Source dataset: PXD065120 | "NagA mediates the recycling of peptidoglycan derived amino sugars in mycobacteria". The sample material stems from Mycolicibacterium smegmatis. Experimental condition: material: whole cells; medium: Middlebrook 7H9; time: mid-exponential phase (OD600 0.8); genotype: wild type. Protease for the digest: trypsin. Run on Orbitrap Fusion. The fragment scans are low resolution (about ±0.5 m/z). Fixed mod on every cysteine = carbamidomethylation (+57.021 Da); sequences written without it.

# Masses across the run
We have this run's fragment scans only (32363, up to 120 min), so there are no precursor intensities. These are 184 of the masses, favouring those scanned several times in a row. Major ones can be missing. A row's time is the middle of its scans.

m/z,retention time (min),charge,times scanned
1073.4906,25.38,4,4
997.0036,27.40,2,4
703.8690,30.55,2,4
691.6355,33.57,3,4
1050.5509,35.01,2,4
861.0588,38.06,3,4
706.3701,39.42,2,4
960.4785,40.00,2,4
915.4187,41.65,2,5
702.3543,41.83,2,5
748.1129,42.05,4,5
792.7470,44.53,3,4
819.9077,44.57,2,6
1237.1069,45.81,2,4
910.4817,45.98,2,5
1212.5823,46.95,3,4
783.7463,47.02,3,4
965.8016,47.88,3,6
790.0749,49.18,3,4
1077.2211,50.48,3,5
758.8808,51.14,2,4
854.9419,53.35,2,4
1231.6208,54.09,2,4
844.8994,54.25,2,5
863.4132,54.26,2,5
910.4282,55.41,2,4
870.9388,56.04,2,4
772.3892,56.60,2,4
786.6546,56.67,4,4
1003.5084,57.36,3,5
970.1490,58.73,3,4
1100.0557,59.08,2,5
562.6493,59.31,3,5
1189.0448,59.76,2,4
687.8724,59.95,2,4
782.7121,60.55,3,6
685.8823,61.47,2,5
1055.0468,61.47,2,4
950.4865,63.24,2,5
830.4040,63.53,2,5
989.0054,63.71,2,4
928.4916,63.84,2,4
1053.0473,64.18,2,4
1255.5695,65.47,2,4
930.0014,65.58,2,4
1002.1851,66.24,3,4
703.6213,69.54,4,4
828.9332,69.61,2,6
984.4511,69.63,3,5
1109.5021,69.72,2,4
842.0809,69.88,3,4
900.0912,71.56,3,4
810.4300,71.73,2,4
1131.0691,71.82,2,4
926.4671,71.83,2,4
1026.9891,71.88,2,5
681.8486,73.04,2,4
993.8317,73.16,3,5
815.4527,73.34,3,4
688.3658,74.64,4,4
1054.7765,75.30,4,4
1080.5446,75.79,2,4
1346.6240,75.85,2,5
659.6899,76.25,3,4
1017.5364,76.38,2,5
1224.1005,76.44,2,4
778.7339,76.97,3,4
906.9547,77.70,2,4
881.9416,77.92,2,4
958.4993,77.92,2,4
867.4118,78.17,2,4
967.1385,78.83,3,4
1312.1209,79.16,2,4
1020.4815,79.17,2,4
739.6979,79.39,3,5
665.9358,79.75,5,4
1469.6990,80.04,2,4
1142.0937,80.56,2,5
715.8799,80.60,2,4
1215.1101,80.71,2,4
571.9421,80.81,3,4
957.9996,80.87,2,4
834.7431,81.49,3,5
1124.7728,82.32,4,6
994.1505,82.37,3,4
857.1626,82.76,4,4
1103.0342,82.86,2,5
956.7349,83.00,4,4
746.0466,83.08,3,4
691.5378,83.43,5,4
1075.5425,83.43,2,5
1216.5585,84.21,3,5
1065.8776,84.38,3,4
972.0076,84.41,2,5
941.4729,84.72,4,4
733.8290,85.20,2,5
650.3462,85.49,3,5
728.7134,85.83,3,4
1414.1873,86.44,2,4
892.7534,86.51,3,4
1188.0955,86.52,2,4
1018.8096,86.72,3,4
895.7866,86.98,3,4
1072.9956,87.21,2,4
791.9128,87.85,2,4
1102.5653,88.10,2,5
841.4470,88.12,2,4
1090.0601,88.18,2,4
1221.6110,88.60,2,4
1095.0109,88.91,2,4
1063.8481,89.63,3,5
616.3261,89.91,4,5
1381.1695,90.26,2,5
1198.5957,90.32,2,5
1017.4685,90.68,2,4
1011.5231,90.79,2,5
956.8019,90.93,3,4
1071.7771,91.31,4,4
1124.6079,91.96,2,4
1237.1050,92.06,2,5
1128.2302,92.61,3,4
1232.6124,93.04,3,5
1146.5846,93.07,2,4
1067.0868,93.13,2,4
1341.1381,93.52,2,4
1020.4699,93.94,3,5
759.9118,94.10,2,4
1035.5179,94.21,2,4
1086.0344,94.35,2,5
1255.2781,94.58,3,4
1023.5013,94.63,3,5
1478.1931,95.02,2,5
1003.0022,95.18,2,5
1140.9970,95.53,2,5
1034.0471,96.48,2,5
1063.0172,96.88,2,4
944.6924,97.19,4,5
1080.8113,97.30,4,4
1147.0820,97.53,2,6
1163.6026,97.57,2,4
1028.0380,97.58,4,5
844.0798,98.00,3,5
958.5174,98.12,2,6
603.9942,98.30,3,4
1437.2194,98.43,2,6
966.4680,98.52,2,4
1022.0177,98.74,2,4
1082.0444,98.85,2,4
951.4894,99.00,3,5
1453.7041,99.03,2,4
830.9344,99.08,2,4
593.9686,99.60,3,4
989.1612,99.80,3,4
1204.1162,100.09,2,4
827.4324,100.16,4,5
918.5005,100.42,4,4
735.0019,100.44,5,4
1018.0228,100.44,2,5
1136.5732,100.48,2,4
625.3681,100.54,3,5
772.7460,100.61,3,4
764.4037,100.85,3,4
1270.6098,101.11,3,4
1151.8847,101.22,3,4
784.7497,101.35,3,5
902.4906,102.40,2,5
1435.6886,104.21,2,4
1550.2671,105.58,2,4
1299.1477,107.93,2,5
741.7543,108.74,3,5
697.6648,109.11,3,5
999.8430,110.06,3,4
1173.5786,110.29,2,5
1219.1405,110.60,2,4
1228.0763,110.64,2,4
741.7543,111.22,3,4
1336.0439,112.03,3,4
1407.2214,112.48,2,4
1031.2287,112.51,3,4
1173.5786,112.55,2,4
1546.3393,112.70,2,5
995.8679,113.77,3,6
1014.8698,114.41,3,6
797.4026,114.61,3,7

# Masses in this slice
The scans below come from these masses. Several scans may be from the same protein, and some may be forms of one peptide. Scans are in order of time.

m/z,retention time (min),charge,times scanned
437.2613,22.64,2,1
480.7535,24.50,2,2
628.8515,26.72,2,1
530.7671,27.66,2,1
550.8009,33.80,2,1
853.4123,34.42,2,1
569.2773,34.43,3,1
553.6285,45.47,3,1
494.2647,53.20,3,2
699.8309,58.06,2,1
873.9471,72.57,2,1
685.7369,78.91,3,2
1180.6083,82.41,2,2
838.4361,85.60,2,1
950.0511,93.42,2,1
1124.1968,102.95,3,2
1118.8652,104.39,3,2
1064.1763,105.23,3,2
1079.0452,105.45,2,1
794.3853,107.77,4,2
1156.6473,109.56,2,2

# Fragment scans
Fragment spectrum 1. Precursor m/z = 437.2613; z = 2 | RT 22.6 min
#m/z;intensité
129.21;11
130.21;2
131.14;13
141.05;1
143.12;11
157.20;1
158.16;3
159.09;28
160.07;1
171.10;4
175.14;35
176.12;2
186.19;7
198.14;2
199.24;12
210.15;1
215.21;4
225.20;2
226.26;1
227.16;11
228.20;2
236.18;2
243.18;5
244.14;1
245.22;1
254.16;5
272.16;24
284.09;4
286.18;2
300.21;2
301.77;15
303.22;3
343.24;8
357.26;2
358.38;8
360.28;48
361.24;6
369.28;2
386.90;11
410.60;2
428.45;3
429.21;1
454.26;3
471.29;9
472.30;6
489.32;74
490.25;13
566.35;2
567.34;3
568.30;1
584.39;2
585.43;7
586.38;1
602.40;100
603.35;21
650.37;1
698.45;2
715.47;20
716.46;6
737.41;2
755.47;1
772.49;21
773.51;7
Proposed sequence: TGLLEGKR (confidence 0.99)
Fragment annotation:
175.14 → y1 +R
303.22 → y2 +K
360.28 → y3 +G
489.32 → y4 +E
602.40 → y5 +L
301.77 → y5 2+
715.47 → y6 +L
358.38 → y6 2+
772.49 → y7 +G
386.90 → y7 2+
159.09 → b2 +TG
272.16 → b3 +L
158.16 → y1-NH3
286.18 → y2-NH3
343.24 → y3-NH3
471.29 → y4-H2O
236.18 → y4-H2O 2+
585.43 → y5-NH3
254.16 → b3-H2O
131.14 → a2
428.45 → precursor-H2O 2+
361.24 → y3 13C
490.25 → y4 13C
586.38 → y5-NH3 13C
603.35 → y5 13C
716.46 → y6 13C
773.51 → y7 13C

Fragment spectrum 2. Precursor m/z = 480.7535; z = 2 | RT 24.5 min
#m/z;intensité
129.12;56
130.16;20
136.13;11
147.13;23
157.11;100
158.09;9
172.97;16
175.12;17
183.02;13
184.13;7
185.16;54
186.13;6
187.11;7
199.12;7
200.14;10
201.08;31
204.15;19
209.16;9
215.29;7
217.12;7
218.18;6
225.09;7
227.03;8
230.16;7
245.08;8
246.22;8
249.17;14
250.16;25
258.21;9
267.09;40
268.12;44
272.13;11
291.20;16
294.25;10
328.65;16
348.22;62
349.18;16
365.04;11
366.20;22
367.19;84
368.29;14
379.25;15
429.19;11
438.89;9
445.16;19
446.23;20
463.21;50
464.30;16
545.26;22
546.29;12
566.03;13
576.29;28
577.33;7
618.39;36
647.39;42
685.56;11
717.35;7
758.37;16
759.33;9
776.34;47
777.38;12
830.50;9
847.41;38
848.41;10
Proposed sequence: LAEAIDGSGK (confidence 0.99)
Fragment annotation:
147.13 → y1 +K
204.15 → y2 +G
291.20 → y3 +S
348.22 → y4 +G
463.21 → y5 +D
576.29 → y6 +I
647.39 → y7 +A
776.34 → y8 +E
847.41 → y9 +A
185.16 → b2 +LA
129.12 → y1-H2O
187.11 → y2-NH3
446.23 → y5-NH3
758.37 → y8-H2O
367.19 → b4-H2O
157.11 → a2
368.29 → b4-H2O 13C
464.30 → y5 13C
577.33 → y6 13C
777.38 → y8 13C
848.41 → y9 13C

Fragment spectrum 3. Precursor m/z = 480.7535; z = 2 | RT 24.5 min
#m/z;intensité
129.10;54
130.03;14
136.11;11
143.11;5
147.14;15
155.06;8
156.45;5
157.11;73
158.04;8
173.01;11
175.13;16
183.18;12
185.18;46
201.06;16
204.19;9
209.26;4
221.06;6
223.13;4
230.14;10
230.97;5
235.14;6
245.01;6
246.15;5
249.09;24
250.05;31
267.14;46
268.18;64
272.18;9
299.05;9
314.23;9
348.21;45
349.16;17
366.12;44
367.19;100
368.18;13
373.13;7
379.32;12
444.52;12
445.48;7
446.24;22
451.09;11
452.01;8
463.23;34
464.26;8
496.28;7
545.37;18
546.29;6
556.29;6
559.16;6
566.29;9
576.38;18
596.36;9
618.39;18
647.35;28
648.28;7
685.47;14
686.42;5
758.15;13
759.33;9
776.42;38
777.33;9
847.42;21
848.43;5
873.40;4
Same precursor as scan 2 and at about the same time. Shared peaks include scan 2's y1, y2, y4, y5, y6, y7, y8 and y9.
Proposed sequence: LAEAIDGSGK (confidence 0.99)
Fragment annotation:
147.14 → y1 +K
204.19 → y2 +G
348.21 → y4 +GS
463.23 → y5 +D
576.38 → y6 +I
647.35 → y7 +A
776.42 → y8 +E
847.42 → y9 +A
185.18 → b2 +LA
314.23 → b3 +E
129.10 → y1-H2O
446.24 → y5-NH3
223.13 → y5-H2O 2+
367.19 → b4-H2O
157.11 → a2
368.18 → b4-H2O 13C
464.26 → y5 13C
648.28 → y7 13C
777.33 → y8 13C
848.43 → y9 13C

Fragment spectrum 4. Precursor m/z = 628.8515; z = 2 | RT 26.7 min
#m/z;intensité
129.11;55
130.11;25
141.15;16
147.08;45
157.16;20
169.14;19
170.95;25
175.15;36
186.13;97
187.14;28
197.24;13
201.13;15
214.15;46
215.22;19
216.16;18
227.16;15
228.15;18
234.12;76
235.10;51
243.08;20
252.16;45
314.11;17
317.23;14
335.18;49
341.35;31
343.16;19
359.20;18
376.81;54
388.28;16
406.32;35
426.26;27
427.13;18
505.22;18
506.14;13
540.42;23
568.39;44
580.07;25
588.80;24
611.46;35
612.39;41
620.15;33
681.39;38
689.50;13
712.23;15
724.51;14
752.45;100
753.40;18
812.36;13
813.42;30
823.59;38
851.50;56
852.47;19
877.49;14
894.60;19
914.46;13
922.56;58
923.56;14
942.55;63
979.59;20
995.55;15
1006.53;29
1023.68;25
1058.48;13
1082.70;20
Proposed sequence: RAGAPDLAVATSK (confidence 0.99)
Fragment annotation:
147.08 → y1 +K
234.12 → y2 +S
335.18 → y3 +T
406.32 → y4 +A
505.22 → y5 +V
689.50 → y7 +LA
228.15 → b2 +RA
568.39 → b6
681.39 → b7 +L
341.35 → b7 2+
752.45 → b8 +A
376.81 → b8 2+
851.50 → b9 +V
426.26 → b9 2+
922.56 → b10 +A
1023.68 → b11 +T
317.23 → y3-H2O
388.28 → y4-H2O
1006.53 → b11-NH3
129.11 → a1
995.55 → a11
620.15 → precursor-H2O 2+
753.40 → b8 13C
852.47 → b9 13C
923.56 → b10 13C

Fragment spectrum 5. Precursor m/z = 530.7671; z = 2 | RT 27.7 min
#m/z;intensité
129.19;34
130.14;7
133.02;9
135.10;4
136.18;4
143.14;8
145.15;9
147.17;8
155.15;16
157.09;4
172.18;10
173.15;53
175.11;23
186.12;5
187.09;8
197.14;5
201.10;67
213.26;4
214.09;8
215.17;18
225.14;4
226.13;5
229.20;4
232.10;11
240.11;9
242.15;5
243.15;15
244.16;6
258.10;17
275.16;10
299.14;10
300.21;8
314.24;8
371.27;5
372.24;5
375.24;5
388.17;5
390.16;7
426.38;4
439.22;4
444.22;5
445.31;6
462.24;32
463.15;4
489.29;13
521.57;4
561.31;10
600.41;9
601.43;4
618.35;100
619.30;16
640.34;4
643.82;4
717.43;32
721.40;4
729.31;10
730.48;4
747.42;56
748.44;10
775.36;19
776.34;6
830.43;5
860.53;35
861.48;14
Proposed sequence: AELEGVSAER (confidence 0.99)
Fragment annotation:
175.11 → y1 +R
375.24 → y3 +AE
462.24 → y4 +S
561.31 → y5 +V
618.35 → y6 +G
747.42 → y7 +E
860.53 → y8 +L
201.10 → b2 +AE
314.24 → b3 +L
157.09 → y1-H2O
444.22 → y4-H2O
445.31 → y4-NH3
600.41 → y6-H2O
173.15 → a2
729.31 → y7-H2O or a8
463.15 → y4 13C
601.43 → y6-H2O 13C
619.30 → y6 13C
748.44 → y7 13C
861.48 → y8 13C

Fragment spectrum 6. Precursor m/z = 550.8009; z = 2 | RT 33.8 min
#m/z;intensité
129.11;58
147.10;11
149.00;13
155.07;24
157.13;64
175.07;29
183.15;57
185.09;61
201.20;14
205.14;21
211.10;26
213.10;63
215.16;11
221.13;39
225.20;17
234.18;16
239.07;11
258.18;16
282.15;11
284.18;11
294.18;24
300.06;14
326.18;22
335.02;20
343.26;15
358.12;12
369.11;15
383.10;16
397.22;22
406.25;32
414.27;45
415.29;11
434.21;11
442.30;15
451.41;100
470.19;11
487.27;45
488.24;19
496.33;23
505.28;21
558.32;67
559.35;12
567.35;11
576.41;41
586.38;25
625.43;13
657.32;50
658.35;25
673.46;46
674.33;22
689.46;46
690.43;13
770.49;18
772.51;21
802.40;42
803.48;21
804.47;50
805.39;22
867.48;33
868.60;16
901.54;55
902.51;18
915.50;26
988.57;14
Compared with scan 4, the neutral mass is about 156.10 Da lighter. Shared peaks include that scan's y1, y2, y4, y5 and y7. Moved by the same mass: scan 4's b11 to 867.48 (b10 here).
Proposed sequence: AGAPDLAVATSK (confidence 0.99)
Fragment annotation:
147.10 → y1 +K
234.18 → y2 +S
406.25 → y4 +AT
505.28 → y5 +V
576.41 → y6 +A
689.46 → y7 +L
804.47 → y8 +D
901.54 → y9 +P
451.41 → y9 2+
129.11 → b2 +AG
867.48 → b10
690.43 → y7 13C
805.39 → y8 13C
868.60 → b10 13C
902.51 → y9 13C

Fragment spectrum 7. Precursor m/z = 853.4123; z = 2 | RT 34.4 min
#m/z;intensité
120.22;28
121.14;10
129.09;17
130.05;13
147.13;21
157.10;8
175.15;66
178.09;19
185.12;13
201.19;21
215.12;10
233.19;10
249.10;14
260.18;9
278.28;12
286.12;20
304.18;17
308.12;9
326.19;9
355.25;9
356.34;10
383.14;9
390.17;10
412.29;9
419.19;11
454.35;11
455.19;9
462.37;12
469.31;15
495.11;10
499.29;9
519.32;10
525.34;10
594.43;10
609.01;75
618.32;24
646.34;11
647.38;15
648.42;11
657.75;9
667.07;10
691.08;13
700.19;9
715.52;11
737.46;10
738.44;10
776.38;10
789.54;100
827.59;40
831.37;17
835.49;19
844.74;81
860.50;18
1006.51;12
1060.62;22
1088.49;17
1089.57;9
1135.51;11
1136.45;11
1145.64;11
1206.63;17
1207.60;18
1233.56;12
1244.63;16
Compared with scan 5, the neutral mass is about 645.29 Da heavier. Shared peaks include scan 5's y1, y6 and y8.
Proposed sequence: MTAADRAELEGVSAER (confidence 0.99)
Fragment annotation:
175.15 → y1 +R
618.32 → y6
860.50 → y8 +LE
1060.62 → y10 +AE
609.01 → y11 2+ +R
737.46 → y14 2+ +AAD
233.19 → b2 +MT
646.34 → b6
1088.49 → b10
1145.64 → b11 +G
1244.63 → b12 +V
157.10 → y1-H2O
215.12 → b2-H2O
286.12 → b3-H2O
304.18 → b3 or y2
462.37 → y4 or a5
844.74 → precursor-H2O 2+
1089.57 → b10 13C

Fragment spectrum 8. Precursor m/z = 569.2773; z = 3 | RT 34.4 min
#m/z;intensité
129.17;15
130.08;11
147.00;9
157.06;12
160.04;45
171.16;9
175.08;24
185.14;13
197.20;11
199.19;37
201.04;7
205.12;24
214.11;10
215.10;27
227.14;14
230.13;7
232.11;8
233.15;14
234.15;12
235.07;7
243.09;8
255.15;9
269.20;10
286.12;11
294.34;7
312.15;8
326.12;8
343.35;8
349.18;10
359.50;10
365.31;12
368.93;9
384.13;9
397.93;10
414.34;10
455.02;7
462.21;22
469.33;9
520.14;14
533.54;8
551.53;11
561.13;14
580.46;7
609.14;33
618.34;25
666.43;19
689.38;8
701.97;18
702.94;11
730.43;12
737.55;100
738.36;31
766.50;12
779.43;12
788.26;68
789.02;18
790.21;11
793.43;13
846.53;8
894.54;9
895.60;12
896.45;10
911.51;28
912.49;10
The same neutral mass as scan 7, at another charge and at about the same time. Shared peaks include scan 7's b2, y1, y6, y11 2+ and y14 2+.
Proposed sequence: MTAADRAELEGVSAER (confidence 0.99)
Fragment annotation:
175.08 → y1 +R
462.21 → y4 +SAE
232.11 → y4 2+
618.34 → y6 +GV
609.14 → y11 2+
737.55 → y14 2+ +AAD
788.26 → y15 2+ +T
233.15 → b2 +MT
846.53 → b8
766.50 → b15 2+
157.06 → y1-H2O
215.10 → b2-H2O
205.12 → a2
689.38 → a7
286.12 → b3-H2O or y2-H2O
666.43 → y12 2+ or b13 2+
701.97 → y13 2+ or b14 2+

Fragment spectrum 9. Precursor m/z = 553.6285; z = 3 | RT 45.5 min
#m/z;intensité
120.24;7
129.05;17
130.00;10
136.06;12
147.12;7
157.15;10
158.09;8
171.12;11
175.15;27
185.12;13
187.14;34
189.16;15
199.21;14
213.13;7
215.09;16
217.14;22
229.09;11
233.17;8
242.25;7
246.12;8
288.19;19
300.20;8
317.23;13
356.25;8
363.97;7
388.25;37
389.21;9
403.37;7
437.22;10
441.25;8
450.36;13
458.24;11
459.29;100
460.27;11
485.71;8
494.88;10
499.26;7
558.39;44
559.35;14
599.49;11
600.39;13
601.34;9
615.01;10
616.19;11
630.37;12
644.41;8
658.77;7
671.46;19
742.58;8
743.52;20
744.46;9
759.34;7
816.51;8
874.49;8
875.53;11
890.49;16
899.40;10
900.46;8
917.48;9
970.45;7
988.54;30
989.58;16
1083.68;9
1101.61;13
Proposed sequence: KLDSEADGTALVAAAAR (confidence 0.99)
Fragment annotation:
175.15 → y1 +R
246.12 → y2 +A
317.23 → y3 +A
388.25 → y4 +A
459.29 → y5 +A
558.39 → y6 +V
671.46 → y7 +L
742.58 → y8 +A
242.25 → b2 +KL
644.41 → b6
759.34 → b7 +D
816.51 → b8 +G
917.48 → b9 +T
988.54 → b10 +A
494.88 → b10 2+
1101.61 → b11 +L
157.15 → y1-H2O
300.20 → y3-NH3
441.25 → y5-H2O
499.26 → y11-H2O 2+
599.49 → y13-H2O 2+
899.40 → b9-H2O
450.36 → b9-H2O 2+
970.45 → b10-H2O
485.71 → b10-H2O 2+
389.21 → y4 13C
460.27 → y5 13C
559.35 → y6 13C
989.58 → b10 13C

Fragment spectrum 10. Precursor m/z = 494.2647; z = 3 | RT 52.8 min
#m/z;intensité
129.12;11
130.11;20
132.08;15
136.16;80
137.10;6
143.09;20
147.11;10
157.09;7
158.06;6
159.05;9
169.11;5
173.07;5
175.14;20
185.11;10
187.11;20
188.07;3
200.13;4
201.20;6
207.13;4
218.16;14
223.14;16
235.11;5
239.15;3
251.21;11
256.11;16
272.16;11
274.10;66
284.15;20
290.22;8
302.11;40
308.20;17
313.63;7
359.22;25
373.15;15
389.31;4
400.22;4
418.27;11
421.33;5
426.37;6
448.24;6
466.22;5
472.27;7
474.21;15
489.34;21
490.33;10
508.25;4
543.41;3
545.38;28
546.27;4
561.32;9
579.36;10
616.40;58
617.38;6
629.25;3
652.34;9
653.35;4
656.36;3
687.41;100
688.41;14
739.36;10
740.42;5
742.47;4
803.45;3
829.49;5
Proposed sequence: GIHISAYSYASLAK (confidence 0.99)
Fragment annotation:
147.11 → y1 +K
218.16 → y2 +A
418.27 → y4 +SL
489.34 → y5 +A
652.34 → y6 +Y
739.36 → y7 +S
308.20 → b3 +GIH
421.33 → b4 +I
508.25 → b5 +S
579.36 → b6 +A
742.47 → b7 +Y
829.49 → b8 +S
129.12 → y1-H2O
130.11 → y1-NH3
200.13 → y2-H2O
400.22 → y4-H2O
472.27 → y5-NH3
561.32 → b6-H2O
143.09 → a2
290.22 → b3-H2O or b6 2+
136.16 → Imm-Y
653.35 → y6 13C
740.42 → y7 13C

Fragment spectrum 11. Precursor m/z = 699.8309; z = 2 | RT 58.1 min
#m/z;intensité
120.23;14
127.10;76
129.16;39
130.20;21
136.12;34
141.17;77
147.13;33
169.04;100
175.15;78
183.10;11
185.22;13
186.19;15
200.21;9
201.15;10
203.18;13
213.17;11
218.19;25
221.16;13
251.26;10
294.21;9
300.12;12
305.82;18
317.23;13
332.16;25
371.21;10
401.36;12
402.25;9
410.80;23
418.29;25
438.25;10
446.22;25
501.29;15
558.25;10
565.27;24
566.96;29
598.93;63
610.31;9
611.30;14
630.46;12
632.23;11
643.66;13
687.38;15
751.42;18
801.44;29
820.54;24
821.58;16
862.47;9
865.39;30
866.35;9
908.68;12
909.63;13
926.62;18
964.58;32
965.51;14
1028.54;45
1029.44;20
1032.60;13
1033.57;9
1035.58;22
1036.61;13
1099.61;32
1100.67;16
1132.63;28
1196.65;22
Proposed sequence: AMPAYNWM[+15.9949]TVAK (confidence 0.99)
Fragment annotation:
147.13 → y1 +K
218.19 → y2 +A
317.23 → y3 +V
418.29 → y4 +T
565.27 → y5 +M[+15.9949]
751.42 → y6 +W
865.39 → y7 +N
1028.54 → y8 +Y
1099.61 → y9 +A
1196.65 → y10 +P
598.93 → y10 2+
203.18 → b2 +AM
300.12 → b3 +P
371.21 → b4 +A
129.16 → y1-H2O
200.21 → y2-H2O
201.15 → y2-NH3
175.15 → a2
136.12 → Imm-Y
866.35 → y7 13C
1029.44 → y8 13C
1100.67 → y9 13C

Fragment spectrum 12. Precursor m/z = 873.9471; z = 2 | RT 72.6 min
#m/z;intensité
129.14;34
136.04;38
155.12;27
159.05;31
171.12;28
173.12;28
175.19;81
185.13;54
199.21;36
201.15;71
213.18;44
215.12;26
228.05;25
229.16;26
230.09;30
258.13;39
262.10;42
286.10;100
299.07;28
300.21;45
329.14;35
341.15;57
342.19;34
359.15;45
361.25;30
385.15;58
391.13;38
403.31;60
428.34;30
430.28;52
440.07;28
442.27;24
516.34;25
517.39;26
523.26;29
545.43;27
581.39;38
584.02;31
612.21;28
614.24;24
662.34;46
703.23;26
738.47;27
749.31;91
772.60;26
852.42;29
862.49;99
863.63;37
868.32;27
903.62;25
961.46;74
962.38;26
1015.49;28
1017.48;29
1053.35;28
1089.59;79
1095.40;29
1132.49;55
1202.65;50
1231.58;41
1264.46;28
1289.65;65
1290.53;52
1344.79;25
Proposed sequence: AETGVSLQVLSGVDESR (confidence 0.98)
Fragment annotation:
175.19 → y1 +R
262.10 → y2 +S
391.13 → y3 +E
662.34 → y6 +GVD
749.31 → y7 +S
862.49 → y8 +L
961.46 → y9 +V
1089.59 → y10 +Q
1202.65 → y11 +L
1289.65 → y12 +S
201.15 → b2 +AE
359.15 → b4 +TG
341.15 → b4-H2O
173.12 → a2
430.28 → a5
545.43 → y10 2+ or b6
863.63 → y8 13C
962.38 → y9 13C
1290.53 → y12 13C

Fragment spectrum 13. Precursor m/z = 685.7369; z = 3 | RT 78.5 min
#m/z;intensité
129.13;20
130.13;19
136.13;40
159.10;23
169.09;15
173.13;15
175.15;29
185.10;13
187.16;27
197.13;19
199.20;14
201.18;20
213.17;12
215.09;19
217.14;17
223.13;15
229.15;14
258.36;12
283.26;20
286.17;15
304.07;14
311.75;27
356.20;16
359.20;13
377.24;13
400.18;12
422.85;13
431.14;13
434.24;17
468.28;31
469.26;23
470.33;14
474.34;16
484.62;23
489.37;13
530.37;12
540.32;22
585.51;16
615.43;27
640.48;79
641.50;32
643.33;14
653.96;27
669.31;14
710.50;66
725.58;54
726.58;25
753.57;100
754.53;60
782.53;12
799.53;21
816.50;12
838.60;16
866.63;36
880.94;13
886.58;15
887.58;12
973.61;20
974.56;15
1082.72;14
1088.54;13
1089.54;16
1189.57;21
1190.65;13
Proposed sequence: RILVTGIITDSSIAFHIAK (confidence 0.99)
Fragment annotation:
468.28 → y4
615.43 → y5 +F
799.53 → y7 +IA
886.58 → y8 +S
973.61 → y9 +S
1088.54 → y10 +D
1189.57 → y11 +T
640.48 → b6
753.57 → b7 +I
377.24 → b7 2+
866.63 → b8 +I
484.62 → b9 2+ +T
1082.72 → b10 +D
585.51 → b11 2+ +S
201.18 → y2-NH3
782.53 → y7-NH3
725.58 → a7
838.60 → a8
129.13 → a1 or y1-H2O
641.50 → b6 13C
754.53 → b7 13C
974.56 → y9 13C
1190.65 → y11 13C

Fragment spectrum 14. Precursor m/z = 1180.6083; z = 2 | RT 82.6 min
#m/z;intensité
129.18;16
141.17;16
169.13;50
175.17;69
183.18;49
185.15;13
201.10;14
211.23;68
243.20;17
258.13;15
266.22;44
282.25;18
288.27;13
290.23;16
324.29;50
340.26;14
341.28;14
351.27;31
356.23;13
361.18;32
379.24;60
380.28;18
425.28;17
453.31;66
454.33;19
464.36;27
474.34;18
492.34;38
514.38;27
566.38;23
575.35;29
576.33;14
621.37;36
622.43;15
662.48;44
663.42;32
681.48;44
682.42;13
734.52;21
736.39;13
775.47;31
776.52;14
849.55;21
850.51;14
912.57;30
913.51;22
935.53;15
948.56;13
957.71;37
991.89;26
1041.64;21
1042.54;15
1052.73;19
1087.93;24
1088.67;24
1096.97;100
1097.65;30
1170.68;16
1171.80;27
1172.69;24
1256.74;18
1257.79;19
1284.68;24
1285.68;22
Proposed sequence: PAPLLELDVQNEEHLSTLADR (confidence 0.99)
Fragment annotation:
175.17 → y1 +R
290.23 → y2 +D
361.18 → y3 +A
575.35 → y5 +TL
662.48 → y6 +S
775.47 → y7 +L
912.57 → y8 +H
1041.64 → y9 +E
1170.68 → y10 +E
1284.68 → y11 +N
1096.97 → y19 2+
169.13 → b2 +PA
266.22 → b3 +P
379.24 → b4 +L
492.34 → b5 +L
621.37 → b6 +E
734.52 → b7 +L
849.55 → b8 +D
948.56 → b9 +V
141.17 → a2
351.27 → a4
464.36 → a5
474.34 → y4 or b5-H2O
1171.80 → precursor-H2O 2+
380.28 → b4 13C
576.33 → y5 13C
622.43 → b6 13C
776.52 → y7 13C
850.51 → b8 13C
913.51 → y8 13C
1042.54 → y9 13C
1285.68 → y11 13C

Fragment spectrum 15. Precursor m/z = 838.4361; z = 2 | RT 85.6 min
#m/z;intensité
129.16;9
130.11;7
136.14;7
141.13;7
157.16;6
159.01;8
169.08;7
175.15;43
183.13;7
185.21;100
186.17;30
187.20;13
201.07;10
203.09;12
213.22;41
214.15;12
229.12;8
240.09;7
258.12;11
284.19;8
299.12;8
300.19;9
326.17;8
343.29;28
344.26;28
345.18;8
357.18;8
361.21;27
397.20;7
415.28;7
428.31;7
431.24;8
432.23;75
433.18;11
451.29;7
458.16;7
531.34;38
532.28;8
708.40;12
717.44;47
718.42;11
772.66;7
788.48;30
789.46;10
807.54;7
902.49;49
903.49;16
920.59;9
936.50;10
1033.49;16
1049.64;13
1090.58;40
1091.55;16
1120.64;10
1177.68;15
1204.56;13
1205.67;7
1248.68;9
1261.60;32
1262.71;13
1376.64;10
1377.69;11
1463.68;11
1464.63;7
Proposed sequence: VAQEAGAELVLTGFDR (confidence 0.99)
Fragment annotation:
175.15 → y1 +R
708.40 → y6
807.54 → y7 +V
920.59 → y8 +L
1049.64 → y9 +E
1120.64 → y10 +A
1177.68 → y11 +G
1248.68 → y12 +A
1377.69 → y13 +E
299.12 → b3 +VAQ
428.31 → b4 +E
157.16 → y1-H2O

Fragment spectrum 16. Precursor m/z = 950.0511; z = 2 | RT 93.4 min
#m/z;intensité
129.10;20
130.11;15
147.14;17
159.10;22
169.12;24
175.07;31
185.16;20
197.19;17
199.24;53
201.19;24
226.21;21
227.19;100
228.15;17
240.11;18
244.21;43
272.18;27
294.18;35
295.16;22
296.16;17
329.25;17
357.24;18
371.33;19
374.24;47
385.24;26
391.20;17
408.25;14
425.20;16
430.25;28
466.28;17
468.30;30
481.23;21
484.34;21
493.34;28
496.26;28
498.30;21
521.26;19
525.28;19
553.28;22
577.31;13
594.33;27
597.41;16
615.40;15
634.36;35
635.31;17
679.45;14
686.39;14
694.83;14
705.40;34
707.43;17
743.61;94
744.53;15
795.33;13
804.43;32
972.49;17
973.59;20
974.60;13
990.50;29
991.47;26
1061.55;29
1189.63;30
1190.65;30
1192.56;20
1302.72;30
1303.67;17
Against scan 13, this peptide measures about 156.10 Da lighter. The peaks in common include that scan's y4, y5, y9 and y11. Shifted by that mass: that scan's b6 to 484.34 (b5 here), b7 to 597.41 (b6 here).
Proposed sequence: ILVTGIITDSSIAFHIAK (confidence 0.99)
Fragment annotation:
147.14 → y1 +K
468.30 → y4 +HIA
615.40 → y5 +F
686.39 → y6 +A
973.59 → y9 +SSI
1189.63 → y11 +TD
1302.72 → y12 +I
227.19 → b2 +IL
484.34 → b5 +VTG
597.41 → b6 +I
129.10 → y1-H2O
201.19 → y2-NH3
466.28 → b5-H2O
199.24 → a2
974.60 → y9 13C
1303.67 → y12 13C

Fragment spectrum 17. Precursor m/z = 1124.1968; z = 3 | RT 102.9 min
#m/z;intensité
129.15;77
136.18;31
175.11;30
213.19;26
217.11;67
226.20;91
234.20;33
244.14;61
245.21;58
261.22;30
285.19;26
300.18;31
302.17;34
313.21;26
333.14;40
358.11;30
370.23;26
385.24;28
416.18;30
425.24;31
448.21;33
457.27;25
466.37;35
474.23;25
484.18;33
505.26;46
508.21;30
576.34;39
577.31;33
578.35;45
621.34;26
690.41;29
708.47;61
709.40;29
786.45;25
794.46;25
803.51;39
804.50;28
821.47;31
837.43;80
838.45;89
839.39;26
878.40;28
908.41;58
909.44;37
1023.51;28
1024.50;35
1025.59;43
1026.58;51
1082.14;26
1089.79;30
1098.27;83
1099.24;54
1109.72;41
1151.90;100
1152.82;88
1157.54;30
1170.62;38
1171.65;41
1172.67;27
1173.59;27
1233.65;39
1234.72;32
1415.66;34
Proposed sequence: IDGVVHSIGFM[+15.9949]PQSGMGINPFFDAPYEDVSK (confidence 0.85) / IDGVVHSIGFMPQSGM[+15.9949]GINPFFDAPYEDVSK (confidence 0.15)
Fragment annotation (top candidate):
234.20 → y2 +SK
333.14 → y3 +V
448.21 → y4 +D
837.43 → y7 +PYE
908.41 → y8 +A
1023.51 → y9 +D
1170.62 → y10 +F
1173.59 → y21 2+
385.24 → b4
484.18 → b5 +V
621.34 → b6 +H
708.47 → b7 +S
821.47 → b8 +I
878.40 → b9 +G
1025.59 → b10 +F
129.15 → y1-H2O
690.41 → b7-H2O
803.51 → b8-H2O
136.18 → Imm-Y
709.40 → b7 13C
909.44 → y8 13C

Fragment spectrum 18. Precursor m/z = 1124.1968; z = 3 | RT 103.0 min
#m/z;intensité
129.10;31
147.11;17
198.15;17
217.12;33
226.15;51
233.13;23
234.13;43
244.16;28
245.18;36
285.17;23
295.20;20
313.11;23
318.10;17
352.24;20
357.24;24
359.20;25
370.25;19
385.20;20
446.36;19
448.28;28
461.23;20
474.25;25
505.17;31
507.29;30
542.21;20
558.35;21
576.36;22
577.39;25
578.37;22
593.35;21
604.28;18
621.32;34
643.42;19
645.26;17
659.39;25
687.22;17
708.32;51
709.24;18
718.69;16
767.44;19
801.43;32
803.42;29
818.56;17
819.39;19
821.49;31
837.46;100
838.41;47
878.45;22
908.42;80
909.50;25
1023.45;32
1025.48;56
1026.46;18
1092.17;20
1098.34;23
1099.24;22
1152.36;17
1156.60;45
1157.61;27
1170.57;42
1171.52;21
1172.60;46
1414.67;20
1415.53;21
The same precursor as scan 17 and at about the same time. A modification may sit on another residue here, which would move the fragments between the two sites. Shared peaks include scan 17's b9, b10, y2, y4, y7, y8, y9 and y10.
Proposed sequence: IDGVVHSIGFMPQSGM[+15.9949]GINPFFDAPYEDVSK (confidence 0.70) / IDGVVHSIGFM[+15.9949]PQSGMGINPFFDAPYEDVSK (confidence 0.30)
Fragment annotation (top candidate):
147.11 → y1 +K
234.13 → y2 +S
448.28 → y4 +DV
577.39 → y5 +E
837.46 → y7 +PY
908.42 → y8 +A
1023.45 → y9 +D
1170.57 → y10 +F
659.39 → y11 2+ +F
1414.67 → y12 +P
385.20 → b4
621.32 → b6 +VH
708.32 → b7 +S
878.45 → b9 +IG
1025.48 → b10 +F
1156.60 → b11 +M
129.10 → y1-H2O
217.12 → y2-NH3
819.39 → y7-H2O
803.42 → b8-H2O
1092.17 → b21-H2O 2+
357.24 → a4
593.35 → a6
821.49 → b8 or y14 2+
709.24 → b7 13C
838.41 → y7 13C
909.50 → y8 13C
1026.46 → b10 13C
1157.61 → b11 13C
1171.52 → y10 13C
1415.53 → y12 13C

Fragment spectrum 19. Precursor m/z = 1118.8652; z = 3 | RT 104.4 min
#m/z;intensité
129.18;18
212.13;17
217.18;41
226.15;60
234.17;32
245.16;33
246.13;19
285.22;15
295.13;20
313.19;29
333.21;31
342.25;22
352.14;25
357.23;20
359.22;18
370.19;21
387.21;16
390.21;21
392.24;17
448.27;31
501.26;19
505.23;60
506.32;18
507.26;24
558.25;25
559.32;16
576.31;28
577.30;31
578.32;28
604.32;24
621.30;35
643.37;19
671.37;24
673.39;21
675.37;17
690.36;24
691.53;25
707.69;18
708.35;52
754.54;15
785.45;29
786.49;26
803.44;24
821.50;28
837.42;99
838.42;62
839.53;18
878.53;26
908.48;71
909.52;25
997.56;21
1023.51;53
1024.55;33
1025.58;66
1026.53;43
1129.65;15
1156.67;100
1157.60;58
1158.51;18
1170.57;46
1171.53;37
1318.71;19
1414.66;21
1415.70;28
Against scan 17, the neutral mass is about 15.99 Da lighter. The peaks in common include scan 17's b10, y2, y3, y4, y7, y8, y9 and y10.
Proposed sequence: IDGVVHSIGFMPQSGMGINPFFDAPYEDVSK (confidence 0.99)
Fragment annotation:
234.17 → y2 +SK
333.21 → y3 +V
448.27 → y4 +D
577.30 → y5 +E
837.42 → y7 +PY
908.48 → y8 +A
1023.51 → y9 +D
1170.57 → y10 +F
1414.66 → y12 +PF
621.30 → b6
708.35 → b7 +S
821.50 → b8 +I
878.53 → b9 +G
1025.58 → b10 +F
1156.67 → b11 +M
691.53 → b13 2+ +PQ
129.18 → y1-H2O
217.18 → y2-NH3
690.36 → b7-H2O
803.44 → b8-H2O
754.54 → b15-H2O 2+
357.23 → a4
997.56 → a10
838.42 → y7 13C
909.52 → y8 13C
1024.55 → y9 13C
1026.53 → b10 13C
1157.60 → b11 13C
1171.53 → y10 13C

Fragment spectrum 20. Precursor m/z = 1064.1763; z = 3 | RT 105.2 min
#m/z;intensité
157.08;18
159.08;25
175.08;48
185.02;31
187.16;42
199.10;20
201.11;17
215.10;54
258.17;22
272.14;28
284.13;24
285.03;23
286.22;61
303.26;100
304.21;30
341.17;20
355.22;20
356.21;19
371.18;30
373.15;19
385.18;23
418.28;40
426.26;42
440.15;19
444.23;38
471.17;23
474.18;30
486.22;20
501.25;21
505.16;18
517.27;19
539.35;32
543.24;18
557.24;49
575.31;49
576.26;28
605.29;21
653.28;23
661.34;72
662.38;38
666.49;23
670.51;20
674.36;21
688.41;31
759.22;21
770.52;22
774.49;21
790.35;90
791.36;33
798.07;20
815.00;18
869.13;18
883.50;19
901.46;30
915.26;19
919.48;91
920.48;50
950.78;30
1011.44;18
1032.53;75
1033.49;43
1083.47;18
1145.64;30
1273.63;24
Proposed sequence: TLAMSAIVGGALGDEAGQQM[+15.9949]QLLEEGWDQR (confidence 0.98)
Fragment annotation:
175.08 → y1 +R
303.26 → y2 +Q
418.28 → y3 +D
661.34 → y5 +GW
790.35 → y6 +E
919.48 → y7 +E
1032.53 → y8 +L
1273.63 → y10 +QL
215.10 → b2 +TL
286.22 → b3 +A
575.31 → b6 +MSA
688.41 → b7 +I
901.46 → b10 +VGG
157.08 → y1-H2O
486.22 → b5-H2O
883.50 → b10-H2O
187.16 → a2
258.17 → a3
1145.64 → y9 or y20 2+
159.08 → Imm-W
662.38 → y5 13C
791.36 → y6 13C
920.48 → y7 13C
1033.49 → y8 13C

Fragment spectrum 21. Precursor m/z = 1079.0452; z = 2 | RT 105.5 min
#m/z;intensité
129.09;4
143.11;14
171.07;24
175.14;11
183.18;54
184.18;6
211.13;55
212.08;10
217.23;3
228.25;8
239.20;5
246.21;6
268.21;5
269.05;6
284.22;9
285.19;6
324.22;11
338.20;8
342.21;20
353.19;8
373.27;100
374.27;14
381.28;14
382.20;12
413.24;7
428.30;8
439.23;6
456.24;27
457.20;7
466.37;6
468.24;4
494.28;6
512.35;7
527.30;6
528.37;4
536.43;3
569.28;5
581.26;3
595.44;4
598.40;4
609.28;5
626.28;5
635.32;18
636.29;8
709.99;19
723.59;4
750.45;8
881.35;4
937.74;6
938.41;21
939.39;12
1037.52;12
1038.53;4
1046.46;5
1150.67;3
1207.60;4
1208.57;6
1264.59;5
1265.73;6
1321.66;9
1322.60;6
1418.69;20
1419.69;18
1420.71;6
Proposed sequence: AVLPIMNPGGGIVGMDFDPTR (confidence 0.99)
Fragment annotation:
175.14 → y1 +R
373.27 → y3 +PT
635.32 → y5 +FD
750.45 → y6 +D
881.35 → y7 +M
938.41 → y8 +G
1037.52 → y9 +V
1150.67 → y10 +I
1207.60 → y11 +G
1264.59 → y12 +G
1321.66 → y13 +G
1418.69 → y14 +P
709.99 → y14 2+
171.07 → b2 +AV
284.22 → b3 +L
381.28 → b4 +P
494.28 → b5 +I
143.11 → a2
353.19 → a4
466.37 → a5
374.27 → y3 13C
636.29 → y5 13C
939.39 → y8 13C
1038.53 → y9 13C
1322.60 → y13 13C
1419.69 → y14 13C

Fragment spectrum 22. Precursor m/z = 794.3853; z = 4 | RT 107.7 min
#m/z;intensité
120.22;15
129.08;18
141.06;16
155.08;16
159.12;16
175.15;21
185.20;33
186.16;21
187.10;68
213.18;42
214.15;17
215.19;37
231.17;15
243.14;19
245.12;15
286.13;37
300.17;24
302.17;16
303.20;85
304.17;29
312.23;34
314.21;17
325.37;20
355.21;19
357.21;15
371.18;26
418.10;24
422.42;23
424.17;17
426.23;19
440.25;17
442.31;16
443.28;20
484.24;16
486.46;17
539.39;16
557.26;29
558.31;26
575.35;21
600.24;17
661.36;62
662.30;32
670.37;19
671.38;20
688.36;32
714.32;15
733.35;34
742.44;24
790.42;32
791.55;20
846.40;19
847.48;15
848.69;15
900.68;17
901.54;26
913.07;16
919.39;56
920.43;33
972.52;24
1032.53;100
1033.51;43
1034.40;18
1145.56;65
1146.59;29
Compared with scan 20, this peptide measures about 15.99 Da lighter. The peaks in common include scan 20's b10, y1, y2, y3, y5, y6, y7 and y8.
Proposed sequence: TLAMSAIVGGALGDEAGQQMQLLEEGWDQR (confidence 0.99)
Fragment annotation:
175.15 → y1 +R
303.20 → y2 +Q
418.10 → y3 +D
661.36 → y5 +GW
790.42 → y6 +E
919.39 → y7 +E
1032.53 → y8 +L
1145.56 → y9 +L
215.19 → b2 +TL
286.13 → b3 +A
575.35 → b6 +MSA
688.36 → b7 +I
901.54 → b10 +VGG
972.52 → b11 +A
557.26 → b6-H2O
670.37 → b7-H2O
187.10 → a2
159.12 → Imm-W
662.30 → y5 13C
791.55 → y6 13C
920.43 → y7 13C
1033.51 → y8 13C
1146.59 → y9 13C

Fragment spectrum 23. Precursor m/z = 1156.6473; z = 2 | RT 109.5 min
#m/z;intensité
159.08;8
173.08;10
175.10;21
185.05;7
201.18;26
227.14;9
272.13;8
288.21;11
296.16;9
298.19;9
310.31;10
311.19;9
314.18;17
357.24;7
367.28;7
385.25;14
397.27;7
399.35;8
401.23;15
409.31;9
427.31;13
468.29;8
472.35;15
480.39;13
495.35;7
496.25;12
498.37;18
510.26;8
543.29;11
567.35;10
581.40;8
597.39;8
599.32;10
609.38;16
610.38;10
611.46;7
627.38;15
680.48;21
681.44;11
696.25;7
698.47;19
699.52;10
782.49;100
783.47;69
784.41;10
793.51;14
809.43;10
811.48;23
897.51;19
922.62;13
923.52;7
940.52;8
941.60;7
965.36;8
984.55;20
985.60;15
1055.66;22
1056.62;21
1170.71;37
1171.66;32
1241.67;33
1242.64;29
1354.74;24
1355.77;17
Proposed sequence: [+42.0106]-RLGVLDVGSNTVHLLVVDAHR (confidence 0.60)
Fragment annotation:
175.10 → y1 +R
498.37 → y4 +DAH
597.39 → y5 +V
809.43 → y7 +LV
922.62 → y8 +L
468.29 → b4
581.40 → b5 +L
627.38 → b12 2+
923.52 → y8 13C

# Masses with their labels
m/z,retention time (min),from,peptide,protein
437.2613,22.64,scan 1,TGLLEGKR,inhA
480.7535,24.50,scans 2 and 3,LAEAIDGSGK,Exopolyphosphatase 1 (I7G2R8)
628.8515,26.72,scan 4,RAGAPDLAVATSK,Exopolyphosphatase 1 (I7G2R8)
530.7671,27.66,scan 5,AELEGVSAER,Exopolyphosphatase 1 (I7G2R8)
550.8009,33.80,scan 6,AGAPDLAVATSK,Exopolyphosphatase 1 (I7G2R8)
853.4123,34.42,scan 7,MTAADRAELEGVSAER,Exopolyphosphatase 1 (I7G2R8)
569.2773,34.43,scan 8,MTAADRAELEGVSAER,Exopolyphosphatase 1 (I7G2R8)
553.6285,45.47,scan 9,KLDSEADGTALVAAAAR,Exopolyphosphatase 1 (I7G2R8)
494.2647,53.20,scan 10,GIHISAYSYASLAK,inhA
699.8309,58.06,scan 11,AMPAYNWM[+15.9949]TVAK,inhA
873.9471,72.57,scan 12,AETGVSLQVLSGVDESR,Exopolyphosphatase 1 (I7G2R8)
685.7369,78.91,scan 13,RILVTGIITDSSIAFHIAK,inhA
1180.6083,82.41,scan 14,PAPLLELDVQNEEHLSTLADR,inhA
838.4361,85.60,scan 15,VAQEAGAELVLTGFDR,inhA
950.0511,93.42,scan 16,ILVTGIITDSSIAFHIAK,inhA
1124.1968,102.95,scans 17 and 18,IDGVVHSIGFM[+15.9949]PQSGMGINPFFDAPYEDVSK (site uncertain),inhA
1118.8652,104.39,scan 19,IDGVVHSIGFMPQSGMGINPFFDAPYEDVSK,inhA
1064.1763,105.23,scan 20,TLAMSAIVGGALGDEAGQQM[+15.9949]QLLEEGWDQR,inhA
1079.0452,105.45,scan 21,AVLPIMNPGGGIVGMDFDPTR,inhA
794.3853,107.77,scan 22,TLAMSAIVGGALGDEAGQQMQLLEEGWDQR,inhA
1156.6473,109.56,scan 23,[+42.0106]-RLGVLDVGSNTVHLLVVDAHR (uncertain),"Exopolyphosphatase 1 (I7G2R8), if the peptide is right"

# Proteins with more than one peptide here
- Scans 1, 10, 11, 13, 14, 15, 16, 17, 18, 19, 20, 21 and 22: 10 peptides of Enoyl-[acyl-carrier-protein] reductase [NADH] (inhA, P42829). These scans cover residues 2-43, 57-77, 88-165 and 196-225 of its 269 residues.
- Scans 2, 3, 4, 5, 6, 7, 8, 9 and 12: 7 peptides of Exopolyphosphatase 1 (MSMEI_0916, I7G2R8). These scans cover residues 38-47, 98-114, 199-211, 250-265 and 303-319 of its 323 residues. Scan 23 may belong here too.